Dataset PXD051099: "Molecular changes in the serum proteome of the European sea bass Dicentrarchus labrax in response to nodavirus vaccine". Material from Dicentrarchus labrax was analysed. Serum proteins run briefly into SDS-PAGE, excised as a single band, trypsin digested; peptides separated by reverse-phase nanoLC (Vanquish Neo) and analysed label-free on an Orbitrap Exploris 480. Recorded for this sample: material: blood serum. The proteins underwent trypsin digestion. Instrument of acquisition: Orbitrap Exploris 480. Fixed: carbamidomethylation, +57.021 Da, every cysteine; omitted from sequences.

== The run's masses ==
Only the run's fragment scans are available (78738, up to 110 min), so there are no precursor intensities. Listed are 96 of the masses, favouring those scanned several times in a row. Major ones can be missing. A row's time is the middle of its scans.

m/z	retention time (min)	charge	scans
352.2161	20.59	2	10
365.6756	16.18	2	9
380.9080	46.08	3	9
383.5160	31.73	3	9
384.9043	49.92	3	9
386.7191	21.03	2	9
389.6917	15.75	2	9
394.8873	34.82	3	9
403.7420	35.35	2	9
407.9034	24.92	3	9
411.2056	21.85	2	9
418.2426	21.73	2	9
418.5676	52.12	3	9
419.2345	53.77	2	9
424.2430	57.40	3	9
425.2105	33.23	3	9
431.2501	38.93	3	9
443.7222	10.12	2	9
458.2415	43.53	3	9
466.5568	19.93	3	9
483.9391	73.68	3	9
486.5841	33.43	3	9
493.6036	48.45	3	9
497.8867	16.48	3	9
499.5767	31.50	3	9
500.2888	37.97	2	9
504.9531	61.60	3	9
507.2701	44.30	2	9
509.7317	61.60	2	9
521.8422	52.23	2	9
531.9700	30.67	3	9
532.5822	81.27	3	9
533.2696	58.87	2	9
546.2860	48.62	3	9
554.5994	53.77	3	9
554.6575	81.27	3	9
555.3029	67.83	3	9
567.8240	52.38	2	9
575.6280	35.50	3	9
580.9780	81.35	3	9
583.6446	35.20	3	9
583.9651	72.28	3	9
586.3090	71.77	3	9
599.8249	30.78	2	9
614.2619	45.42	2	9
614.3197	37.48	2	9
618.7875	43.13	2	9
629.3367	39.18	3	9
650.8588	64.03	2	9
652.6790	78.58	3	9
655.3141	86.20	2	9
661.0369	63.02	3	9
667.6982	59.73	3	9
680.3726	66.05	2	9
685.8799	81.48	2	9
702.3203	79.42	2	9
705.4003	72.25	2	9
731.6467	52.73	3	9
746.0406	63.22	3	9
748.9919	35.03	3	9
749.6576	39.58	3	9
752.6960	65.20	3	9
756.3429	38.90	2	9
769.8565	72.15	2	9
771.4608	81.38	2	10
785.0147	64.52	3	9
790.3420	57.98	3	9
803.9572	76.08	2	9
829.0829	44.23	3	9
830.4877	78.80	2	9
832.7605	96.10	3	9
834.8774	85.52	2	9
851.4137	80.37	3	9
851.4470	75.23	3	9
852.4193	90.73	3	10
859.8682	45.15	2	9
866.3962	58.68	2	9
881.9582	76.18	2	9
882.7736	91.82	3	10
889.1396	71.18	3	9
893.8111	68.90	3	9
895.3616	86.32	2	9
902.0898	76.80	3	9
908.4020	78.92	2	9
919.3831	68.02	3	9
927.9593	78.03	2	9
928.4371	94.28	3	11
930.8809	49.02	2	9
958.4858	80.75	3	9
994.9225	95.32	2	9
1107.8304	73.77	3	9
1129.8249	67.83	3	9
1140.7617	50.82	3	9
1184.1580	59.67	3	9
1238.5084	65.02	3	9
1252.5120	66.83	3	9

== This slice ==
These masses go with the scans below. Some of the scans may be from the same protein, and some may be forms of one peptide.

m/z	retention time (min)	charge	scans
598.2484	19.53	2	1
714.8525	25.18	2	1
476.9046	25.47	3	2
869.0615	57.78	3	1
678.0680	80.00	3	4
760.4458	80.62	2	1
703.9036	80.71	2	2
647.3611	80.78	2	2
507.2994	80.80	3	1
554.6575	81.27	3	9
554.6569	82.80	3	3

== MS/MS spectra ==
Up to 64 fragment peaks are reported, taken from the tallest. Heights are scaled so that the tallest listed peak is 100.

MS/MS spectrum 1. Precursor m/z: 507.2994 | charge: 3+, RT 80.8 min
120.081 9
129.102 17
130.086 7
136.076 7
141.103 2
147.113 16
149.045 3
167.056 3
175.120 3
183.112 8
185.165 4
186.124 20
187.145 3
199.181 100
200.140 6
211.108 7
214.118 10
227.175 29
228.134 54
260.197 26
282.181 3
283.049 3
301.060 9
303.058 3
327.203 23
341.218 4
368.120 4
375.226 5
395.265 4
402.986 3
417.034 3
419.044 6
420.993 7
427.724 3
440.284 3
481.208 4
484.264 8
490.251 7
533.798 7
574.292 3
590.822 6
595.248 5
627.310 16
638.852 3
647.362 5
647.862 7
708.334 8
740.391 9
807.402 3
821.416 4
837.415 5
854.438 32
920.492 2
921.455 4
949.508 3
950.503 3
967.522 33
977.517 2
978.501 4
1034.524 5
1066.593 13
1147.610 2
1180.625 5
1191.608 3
ID: LILNVINLHDDLK (0.99)
From: B30.2/SPRY domain-containing protein (si:ch211-14a17.10, A0A8P4GA14)
Explained peaks: 129.102 (y1-H2O), 130.086 (y1-NH3), 147.113 (y1), 186.124 (internal NV-CO), 199.181 (a2), 200.140 (internal LN-CO), 214.118 (internal NV), 227.175 (b2), 228.134 (internal LN), 260.197 (y2), 327.203 (internal LNV), 341.218 (internal ILN), 368.120 (internal HDD), 375.226 (y3), 427.724 (y7^2), 440.284 (internal ILNV), 481.208 (internal LHDD), 484.264 (y8^2), 490.251 (y4), 533.798 (y9^2), 590.822 (y10^2), 627.310 (y5), 638.852 (y11-NH3^2), 647.362 (y11^2), 647.862 (y11^2 13C), 740.391 (y6), 837.415 (y7-NH3), 854.438 (y7), 949.508 (y8-H2O), 950.503 (y8-NH3), 967.522 (y8), 1066.593 (y9), 1180.625 (y10)

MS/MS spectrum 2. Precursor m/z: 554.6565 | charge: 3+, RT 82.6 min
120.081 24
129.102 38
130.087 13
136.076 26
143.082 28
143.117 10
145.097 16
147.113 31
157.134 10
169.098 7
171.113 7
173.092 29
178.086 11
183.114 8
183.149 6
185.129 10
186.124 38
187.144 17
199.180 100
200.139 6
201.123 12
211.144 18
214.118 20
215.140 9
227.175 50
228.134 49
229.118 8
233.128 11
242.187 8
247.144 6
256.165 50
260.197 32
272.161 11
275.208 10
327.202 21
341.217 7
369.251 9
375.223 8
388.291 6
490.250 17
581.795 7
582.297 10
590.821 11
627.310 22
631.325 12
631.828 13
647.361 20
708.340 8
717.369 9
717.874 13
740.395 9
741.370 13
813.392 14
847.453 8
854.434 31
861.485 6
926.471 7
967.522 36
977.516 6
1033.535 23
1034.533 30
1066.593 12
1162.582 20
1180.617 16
Compared with scan 1, the neutral mass is about 142.07 Da heavier. The peaks in common include scan 1's y4, y5, y6, y7, y8, y9, y10^2 and y11^2. Moved by the same mass: that scan's b2 to 369.251 (b4 here).
ID: AALILNVINLHDDLK (0.99)
From: B30.2/SPRY domain-containing protein (si:ch211-14a17.10, A0A8P4GA14)
Explained peaks: 129.102 (y1-H2O), 130.087 (y1-NH3), 143.082 (b2), 147.113 (y1), 242.187 (y2-H2O), 256.165 (b3), 260.197 (y2), 327.202 (internal LNV), 341.217 (internal ILN), 369.251 (b4), 375.223 (y3), 490.250 (y4), 590.821 (y10^2), 627.310 (y5), 647.361 (y11^2), 740.395 (y6), 854.434 (y7), 967.522 (y8), 1066.593 (y9)
Likely also present: ILTAVEGDCDVVLKK (3+, m/z 553.97): 227.175 (b2), 275.208 (y2), 388.291 (y3), 861.485 (y7), 1033.535 (y9), 1162.582 (y10)

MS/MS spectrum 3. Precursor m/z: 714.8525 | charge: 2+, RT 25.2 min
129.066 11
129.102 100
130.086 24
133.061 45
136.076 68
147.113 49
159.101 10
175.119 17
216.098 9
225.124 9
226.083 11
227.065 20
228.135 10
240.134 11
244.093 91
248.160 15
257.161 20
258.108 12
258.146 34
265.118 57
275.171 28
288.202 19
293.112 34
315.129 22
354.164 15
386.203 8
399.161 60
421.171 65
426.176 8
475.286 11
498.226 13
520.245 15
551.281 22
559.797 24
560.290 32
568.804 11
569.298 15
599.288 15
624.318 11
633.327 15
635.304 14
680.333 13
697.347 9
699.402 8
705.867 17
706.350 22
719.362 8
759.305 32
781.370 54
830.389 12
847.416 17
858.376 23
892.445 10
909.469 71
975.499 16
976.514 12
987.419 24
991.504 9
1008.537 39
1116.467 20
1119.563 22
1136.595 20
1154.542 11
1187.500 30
ID: YEQVKTEFEQK (0.99)
From: B30.2/SPRY domain-containing protein (si:ch211-14a17.10, A0A8P4GA14)
Explained peaks: 129.102 (y1-H2O), 130.086 (y1-NH3), 136.076 (immonium Y), 147.113 (y1), 228.135 (internal QV), 257.161 (y2-H2O), 258.108 (internal EQ), 258.146 (y2-NH3), 265.118 (a2), 275.171 (y2), 293.112 (b2), 386.203 (y3-H2O), 421.171 (b3), 520.245 (b4), 551.281 (y4), 559.797 (y9-H2O^2), 560.290 (y9-NH3^2), 568.804 (y9^2), 624.318 (y10-H2O^2), 633.327 (y10^2), 680.333 (y5), 706.350 (precursor-NH3^2), 781.370 (y6), 892.445 (y7-NH3), 909.469 (y7), 991.504 (y8-NH3), 1008.537 (y8), 1119.563 (y9-NH3), 1136.595 (y9), 1154.542 (b9)

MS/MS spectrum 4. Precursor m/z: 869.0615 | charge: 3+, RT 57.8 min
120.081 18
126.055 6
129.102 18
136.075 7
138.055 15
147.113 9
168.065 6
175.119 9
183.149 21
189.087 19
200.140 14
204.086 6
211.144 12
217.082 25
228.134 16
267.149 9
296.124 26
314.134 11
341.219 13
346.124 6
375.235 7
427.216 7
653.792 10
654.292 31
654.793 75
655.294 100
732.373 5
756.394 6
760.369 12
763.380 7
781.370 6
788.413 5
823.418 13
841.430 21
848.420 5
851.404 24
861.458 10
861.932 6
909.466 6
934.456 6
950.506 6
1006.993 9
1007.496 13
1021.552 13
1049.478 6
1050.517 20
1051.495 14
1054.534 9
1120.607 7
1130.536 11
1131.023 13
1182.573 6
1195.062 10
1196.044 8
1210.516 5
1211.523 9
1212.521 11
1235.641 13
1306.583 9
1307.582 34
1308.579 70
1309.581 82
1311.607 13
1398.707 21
Compared with scan 3, this peptide measures about 1176.47 Da heavier. The peaks in common include scan 3's y1, y6 and y7.
ID: SEECSGLEERYEQVKTEFEQK (0.90)
From: B30.2/SPRY domain-containing protein (si:ch211-14a17.10, A0A8P4GA14)
Explained peaks: 120.081 (immonium F), 129.102 (y1-H2O), 136.075 (immonium Y), 147.113 (y1), 189.087 (a2), 217.082 (b2), 346.124 (b3), 781.370 (y6), 848.420 (y13-H2O^2), 909.466 (y7), 1006.993 (y16^2), 1007.496 (y16^2 13C), 1050.517 (y17^2), 1130.536 (y18^2), 1195.062 (y19^2)

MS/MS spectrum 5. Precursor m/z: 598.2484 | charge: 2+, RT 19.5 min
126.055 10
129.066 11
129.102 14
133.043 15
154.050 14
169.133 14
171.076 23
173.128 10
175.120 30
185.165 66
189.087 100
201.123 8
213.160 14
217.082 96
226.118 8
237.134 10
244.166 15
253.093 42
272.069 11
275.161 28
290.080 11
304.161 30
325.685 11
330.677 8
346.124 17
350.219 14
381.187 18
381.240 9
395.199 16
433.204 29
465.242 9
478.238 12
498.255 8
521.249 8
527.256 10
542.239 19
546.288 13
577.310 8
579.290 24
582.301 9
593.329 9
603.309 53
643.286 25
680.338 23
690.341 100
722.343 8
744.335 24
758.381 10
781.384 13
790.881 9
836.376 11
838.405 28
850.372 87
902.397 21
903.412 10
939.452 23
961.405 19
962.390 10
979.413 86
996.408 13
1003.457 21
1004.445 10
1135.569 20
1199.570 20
ID: SEECSGLEER (0.99)
From: B30.2/SPRY domain-containing protein (si:ch211-14a17.10, A0A8P4GA14)
Explained peaks: 133.043 (immonium C(cam)), 175.120 (y1), 189.087 (a2), 217.082 (b2), 272.069 (internal EC-H2O), 290.080 (internal EC), 304.161 (y2), 346.124 (b3), 433.204 (y3), 546.288 (y4), 603.309 (y5), 690.341 (y6), 850.372 (y7), 961.405 (y8-H2O), 962.390 (y8-NH3), 979.413 (y8)
Likely also present: IVHDKPVTGTTTM(+15.99)YGR (3+, m/z 597.97): 213.160 (b2), 350.219 (b3), 465.242 (b4), 542.239 (y4), 643.286 (y5), 744.335 (y6), 902.397 (y8), 1003.457 (y9), 1199.570 (y11)

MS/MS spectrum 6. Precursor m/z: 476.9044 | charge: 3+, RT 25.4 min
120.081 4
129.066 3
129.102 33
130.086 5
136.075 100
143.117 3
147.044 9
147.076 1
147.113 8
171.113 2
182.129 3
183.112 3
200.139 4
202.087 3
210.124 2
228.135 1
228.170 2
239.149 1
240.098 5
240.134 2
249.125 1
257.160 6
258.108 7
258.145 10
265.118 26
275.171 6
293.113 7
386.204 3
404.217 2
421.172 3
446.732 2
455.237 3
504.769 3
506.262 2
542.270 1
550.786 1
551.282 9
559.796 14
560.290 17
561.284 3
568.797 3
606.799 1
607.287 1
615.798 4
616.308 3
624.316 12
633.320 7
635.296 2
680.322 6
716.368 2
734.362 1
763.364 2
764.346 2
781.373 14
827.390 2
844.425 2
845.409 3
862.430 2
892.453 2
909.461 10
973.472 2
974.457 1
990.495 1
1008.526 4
The same neutral mass as scan 3, at another charge and at about the same time. Recurring here: scan 3's y2, y4, y5, y6, y7, y8, y9^2 and y10^2.
ID: YEQVKTEFEQK (0.99)
From: B30.2/SPRY domain-containing protein (si:ch211-14a17.10, A0A8P4GA14)
Explained peaks: 120.081 (immonium F), 129.102 (y1-H2O), 130.086 (y1-NH3), 136.075 (immonium Y), 147.113 (y1), 200.139 (internal QV-CO), 228.135 (internal QV), 228.170 (internal VK), 240.098 (internal EQ-H2O), 257.160 (y2-H2O), 258.108 (internal EQ), 258.145 (y2-NH3), 265.118 (a2), 275.171 (y2), 293.113 (b2), 386.204 (y3-H2O), 404.217 (y3), 421.172 (b3), 455.237 (y7^2), 504.769 (y8^2), 506.262 (internal KTEF), 551.282 (y4), 559.796 (y9-H2O^2), 560.290 (y9-NH3^2), 568.797 (y9^2), 624.316 (y10-H2O^2), 633.320 (y10^2), 680.322 (y5), 763.364 (y6-H2O), 764.346 (y6-NH3), 781.373 (y6), 892.453 (y7-NH3), 909.461 (y7), 1008.526 (y8)

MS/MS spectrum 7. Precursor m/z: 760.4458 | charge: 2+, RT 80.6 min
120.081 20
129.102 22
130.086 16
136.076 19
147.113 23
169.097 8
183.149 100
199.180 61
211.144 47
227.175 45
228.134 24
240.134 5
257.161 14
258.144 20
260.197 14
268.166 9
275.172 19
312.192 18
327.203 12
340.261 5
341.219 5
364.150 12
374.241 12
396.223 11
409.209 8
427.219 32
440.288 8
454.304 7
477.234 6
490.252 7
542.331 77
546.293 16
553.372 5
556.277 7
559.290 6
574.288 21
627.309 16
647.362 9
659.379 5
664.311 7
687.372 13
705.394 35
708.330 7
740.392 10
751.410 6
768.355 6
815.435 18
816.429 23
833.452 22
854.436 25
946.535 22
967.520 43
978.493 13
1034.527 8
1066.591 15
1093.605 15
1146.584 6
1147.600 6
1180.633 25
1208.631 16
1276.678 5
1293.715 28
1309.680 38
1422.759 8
Same neutral mass as scan 1, at another charge and at about the same time. Recurring here: scan 1's y4, y5, y6, y7, y8, y9, y10 and y11^2.
ID: LILNVINLHDDLK (0.99)
From: B30.2/SPRY domain-containing protein (si:ch211-14a17.10, A0A8P4GA14)
Explained peaks: 129.102 (y1-H2O), 130.086 (y1-NH3), 147.113 (y1), 199.180 (a2), 227.175 (b2), 260.197 (y2), 327.203 (internal LNV), 340.261 (b3), 341.219 (internal ILN), 440.288 (internal ILNV), 454.304 (b4), 490.252 (y4), 553.372 (b5), 627.309 (y5), 647.362 (y11^2), 740.392 (y6), 854.436 (y7), 967.520 (y8), 1066.591 (y9), 1180.633 (y10), 1276.678 (y11-NH3), 1293.715 (y11)

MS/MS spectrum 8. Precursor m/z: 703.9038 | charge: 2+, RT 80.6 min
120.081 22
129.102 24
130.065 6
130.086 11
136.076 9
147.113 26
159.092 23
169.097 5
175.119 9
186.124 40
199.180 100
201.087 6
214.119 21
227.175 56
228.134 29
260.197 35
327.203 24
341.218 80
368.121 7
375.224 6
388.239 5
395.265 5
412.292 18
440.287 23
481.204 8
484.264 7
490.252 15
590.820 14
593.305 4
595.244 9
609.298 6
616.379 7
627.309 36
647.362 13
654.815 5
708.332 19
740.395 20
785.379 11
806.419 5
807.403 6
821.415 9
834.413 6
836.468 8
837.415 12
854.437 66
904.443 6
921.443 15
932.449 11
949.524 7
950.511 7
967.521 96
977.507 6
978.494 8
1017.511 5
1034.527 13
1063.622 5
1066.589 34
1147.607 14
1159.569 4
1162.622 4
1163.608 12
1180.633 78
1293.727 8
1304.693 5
Relative to scan 1, the neutral mass is about 113.08 Da lighter. Shared peaks include scan 1's y6, y7, y8, y8^2, y9, y10, y10^2 and y11^2.
ID: ILNVINLHDDLK (0.99)
From: B30.2/SPRY domain-containing protein (si:ch211-14a17.10, A0A8P4GA14)
Explained peaks: 129.102 (y1-H2O), 130.086 (y1-NH3), 147.113 (y1), 186.124 (internal NV-CO), 199.180 (a2), 214.119 (internal NV), 227.175 (b2), 228.134 (internal LN), 260.197 (y2), 327.203 (internal LNV), 341.218 (b3), 368.121 (internal HDD), 375.224 (y3), 412.292 (a4), 440.287 (b4), 481.204 (internal LHDD), 484.264 (y8^2), 490.252 (y4), 590.820 (y10^2), 609.298 (y5-H2O), 627.309 (y5), 647.362 (y11^2), 740.395 (y6), 837.415 (y7-NH3), 854.437 (y7), 967.521 (y8), 1066.589 (y9), 1147.607 (b10), 1162.622 (y10-H2O), 1163.608 (y10-NH3), 1180.633 (y10), 1293.727 (y11)

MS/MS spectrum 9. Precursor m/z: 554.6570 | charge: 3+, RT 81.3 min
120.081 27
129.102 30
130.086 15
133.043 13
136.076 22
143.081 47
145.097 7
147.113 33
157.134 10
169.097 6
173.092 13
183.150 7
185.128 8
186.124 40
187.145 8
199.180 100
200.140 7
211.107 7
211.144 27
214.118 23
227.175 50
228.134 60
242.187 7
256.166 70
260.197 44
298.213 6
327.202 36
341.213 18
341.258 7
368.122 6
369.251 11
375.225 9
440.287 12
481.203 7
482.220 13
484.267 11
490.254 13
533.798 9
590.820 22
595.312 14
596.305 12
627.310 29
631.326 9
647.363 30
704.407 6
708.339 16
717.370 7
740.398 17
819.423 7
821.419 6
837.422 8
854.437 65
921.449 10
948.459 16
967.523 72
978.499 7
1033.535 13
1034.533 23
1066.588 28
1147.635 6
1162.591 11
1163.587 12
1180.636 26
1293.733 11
Same precursor as scan 2. Shared peaks include scan 2's y4, y5, y6, y7, y8, y9, y10^2 and y11^2.
ID: AALILNVINLHDDLK (0.99)
From: B30.2/SPRY domain-containing protein (si:ch211-14a17.10, A0A8P4GA14)
Explained peaks: 129.102 (y1-H2O), 130.086 (y1-NH3), 143.081 (b2), 147.113 (y1), 157.134 (internal AL-CO), 185.128 (internal AL), 186.124 (internal NV-CO), 199.180 (internal LI-CO), 200.140 (internal LN-CO), 214.118 (internal NV), 227.175 (internal LI), 228.134 (internal LN), 242.187 (y2-H2O), 256.166 (b3), 260.197 (y2), 298.213 (internal ALI), 327.202 (internal LNV), 341.258 (a4), 368.122 (internal HDD), 369.251 (b4), 375.225 (y3), 440.287 (internal ILNV), 481.203 (internal LHDD), 484.267 (y8^2), 490.254 (y4), 533.798 (y9^2), 590.820 (y10^2), 627.310 (y5), 647.363 (y11^2), 740.398 (y6), 854.437 (y7), 967.523 (y8), 1066.588 (y9), 1180.636 (y10)

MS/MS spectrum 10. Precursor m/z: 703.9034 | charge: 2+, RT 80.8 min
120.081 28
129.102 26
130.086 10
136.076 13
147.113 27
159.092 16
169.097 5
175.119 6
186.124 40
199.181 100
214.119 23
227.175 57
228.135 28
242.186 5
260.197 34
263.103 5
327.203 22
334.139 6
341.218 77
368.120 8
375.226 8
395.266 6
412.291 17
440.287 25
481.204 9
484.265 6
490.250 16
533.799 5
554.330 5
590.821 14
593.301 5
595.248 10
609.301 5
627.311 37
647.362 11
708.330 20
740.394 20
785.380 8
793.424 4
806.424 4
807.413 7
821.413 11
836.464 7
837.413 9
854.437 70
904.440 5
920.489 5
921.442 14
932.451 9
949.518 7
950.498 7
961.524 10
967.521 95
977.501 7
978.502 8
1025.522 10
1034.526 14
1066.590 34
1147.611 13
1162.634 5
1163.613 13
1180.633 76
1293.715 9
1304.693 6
Same precursor as scan 8 and at about the same time. Shared peaks include scan 8's y7, y8, y8^2, y9, y10, y10^2, y11 and y11^2.
ID: ILNVINLHDDLK (0.99)
From: B30.2/SPRY domain-containing protein (si:ch211-14a17.10, A0A8P4GA14)
Explained peaks: 129.102 (y1-H2O), 130.086 (y1-NH3), 147.113 (y1), 186.124 (internal NV-CO), 199.181 (a2), 214.119 (internal NV), 227.175 (b2), 228.135 (internal LN), 242.186 (y2-H2O), 260.197 (y2), 327.203 (internal LNV), 341.218 (b3), 368.120 (internal HDD), 375.226 (y3), 412.291 (a4), 440.287 (b4), 481.204 (internal LHDD), 484.265 (y8^2), 490.250 (y4), 533.799 (y9^2), 590.821 (y10^2), 609.301 (y5-H2O), 627.311 (y5), 647.362 (y11^2), 740.394 (y6), 837.413 (y7-NH3), 854.437 (y7), 949.518 (y8-H2O), 950.498 (y8-NH3), 967.521 (y8), 1066.590 (y9), 1147.611 (b10), 1163.613 (y10-NH3), 1180.633 (y10), 1293.715 (y11)

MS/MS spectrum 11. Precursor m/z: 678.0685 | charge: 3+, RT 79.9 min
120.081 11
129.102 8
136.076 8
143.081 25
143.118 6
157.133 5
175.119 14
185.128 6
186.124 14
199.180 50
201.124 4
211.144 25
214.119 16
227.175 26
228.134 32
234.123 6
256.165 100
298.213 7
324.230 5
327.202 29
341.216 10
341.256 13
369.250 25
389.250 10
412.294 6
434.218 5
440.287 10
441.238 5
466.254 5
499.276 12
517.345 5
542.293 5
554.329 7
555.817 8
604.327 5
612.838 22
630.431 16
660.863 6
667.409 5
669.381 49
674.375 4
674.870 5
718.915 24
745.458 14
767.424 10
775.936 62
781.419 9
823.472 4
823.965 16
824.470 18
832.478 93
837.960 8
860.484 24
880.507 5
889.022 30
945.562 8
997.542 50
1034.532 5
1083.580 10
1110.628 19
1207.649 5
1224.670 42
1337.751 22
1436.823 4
Against scan 9, this peptide measures about 370.23 Da heavier. Recurring here: that scan's b2, b3 and b4. Moved by the same mass: scan 9's y1 to 517.345 (y4 here), y2 to 630.431 (y5 here), y3 to 745.458 (y6 here), y4 to 860.484 (y7 here), y5 to 997.542 (y8 here).
ID: AALILNVINLHDDLKTLR (0.99)
From: B30.2/SPRY domain-containing protein (si:ch211-14a17.10, A0A8P4GA14)
Explained peaks: 143.081 (b2), 157.133 (internal AL-CO), 175.119 (y1), 185.128 (internal AL), 186.124 (y3-H2O^2), 199.180 (internal LI-CO), 214.119 (internal NV), 227.175 (internal LI), 228.134 (internal LN), 256.165 (b3), 298.213 (internal ALI), 327.202 (internal LNV), 341.216 (internal ILN), 341.256 (a4), 369.250 (b4), 389.250 (y3), 440.287 (internal ILNV), 499.276 (y8^2), 517.345 (y4), 555.817 (y9^2), 604.327 (y10-NH3^2), 612.838 (y10^2), 630.431 (y5), 660.863 (y11-NH3^2), 669.381 (y11^2), 718.915 (y12^2), 745.458 (y6), 767.424 (y13-NH3^2), 775.936 (y13^2), 823.472 (y14-H2O^2), 823.965 (y14-NH3^2), 824.470 (y14-NH3^2 13C), 832.478 (y14^2), 860.484 (y7), 880.507 (y15-NH3^2), 889.022 (y15^2), 945.562 (y16^2), 997.542 (y8), 1110.628 (y9), 1207.649 (y10-NH3), 1224.670 (y10), 1337.751 (y11), 1436.823 (y12)

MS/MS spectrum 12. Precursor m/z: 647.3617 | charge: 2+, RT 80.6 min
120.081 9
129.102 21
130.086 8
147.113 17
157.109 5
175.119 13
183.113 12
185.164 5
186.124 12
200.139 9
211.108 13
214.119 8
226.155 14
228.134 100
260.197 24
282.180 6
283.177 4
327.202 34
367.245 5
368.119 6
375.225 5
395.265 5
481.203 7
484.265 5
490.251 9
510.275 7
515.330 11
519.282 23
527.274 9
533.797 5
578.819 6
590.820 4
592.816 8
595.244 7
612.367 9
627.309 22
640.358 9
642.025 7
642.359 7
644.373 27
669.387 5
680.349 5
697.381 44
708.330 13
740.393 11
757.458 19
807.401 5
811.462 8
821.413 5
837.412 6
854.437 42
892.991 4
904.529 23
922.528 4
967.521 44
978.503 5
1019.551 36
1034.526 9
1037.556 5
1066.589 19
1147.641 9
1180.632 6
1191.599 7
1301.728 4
Relative to scan 10, this peptide measures about 113.08 Da lighter. Shared peaks include that scan's y6, y7, y8, y8^2, y9, y9^2, y10 and y10^2. Shifted by that mass: scan 10's b3 to 228.134 (b2 here), b4 to 327.202 (b3 here), b10 to 1034.526 (b9 here).
ID: LNVINLHDDLK (0.99)
From: B30.2/SPRY domain-containing protein (si:ch211-14a17.10, A0A8P4GA14)
Explained peaks: 129.102 (y1-H2O), 130.086 (y1-NH3), 147.113 (y1), 186.124 (internal NV-CO), 200.139 (a2), 211.108 (b2-NH3), 214.119 (internal NV), 228.134 (b2), 260.197 (y2), 327.202 (b3), 368.119 (internal HDD), 375.225 (y3), 481.203 (internal LHDD), 484.265 (y8^2), 490.251 (y4), 533.797 (y9^2), 590.820 (y10^2), 627.309 (y5), 740.393 (y6), 837.412 (y7-NH3), 854.437 (y7), 967.521 (y8), 1034.526 (b9), 1066.589 (y9), 1180.632 (y10)

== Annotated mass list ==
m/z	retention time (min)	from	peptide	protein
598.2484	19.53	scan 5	SEECSGLEER	si:ch211-14a17.10
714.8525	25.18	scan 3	YEQVKTEFEQK	si:ch211-14a17.10
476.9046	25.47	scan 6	YEQVKTEFEQK	si:ch211-14a17.10
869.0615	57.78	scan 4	SEECSGLEERYEQVKTEFEQK	si:ch211-14a17.10
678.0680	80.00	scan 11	AALILNVINLHDDLKTLR	si:ch211-14a17.10
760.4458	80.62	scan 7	LILNVINLHDDLK	si:ch211-14a17.10
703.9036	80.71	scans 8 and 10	ILNVINLHDDLK	si:ch211-14a17.10
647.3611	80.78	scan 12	LNVINLHDDLK	si:ch211-14a17.10
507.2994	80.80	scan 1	LILNVINLHDDLK	si:ch211-14a17.10
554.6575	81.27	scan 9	AALILNVINLHDDLK	si:ch211-14a17.10
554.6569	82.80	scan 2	AALILNVINLHDDLK	si:ch211-14a17.10

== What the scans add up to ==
- Scans 1, 2, 3, 4, 5, 6, 7, 8, 9, 10, 11 and 12: 8 peptides of B30.2/SPRY domain-containing protein (si:ch211-14a17.10, A0A8P4GA14). These scans cover residues 442-462 and 474-491 of its 1580 residues.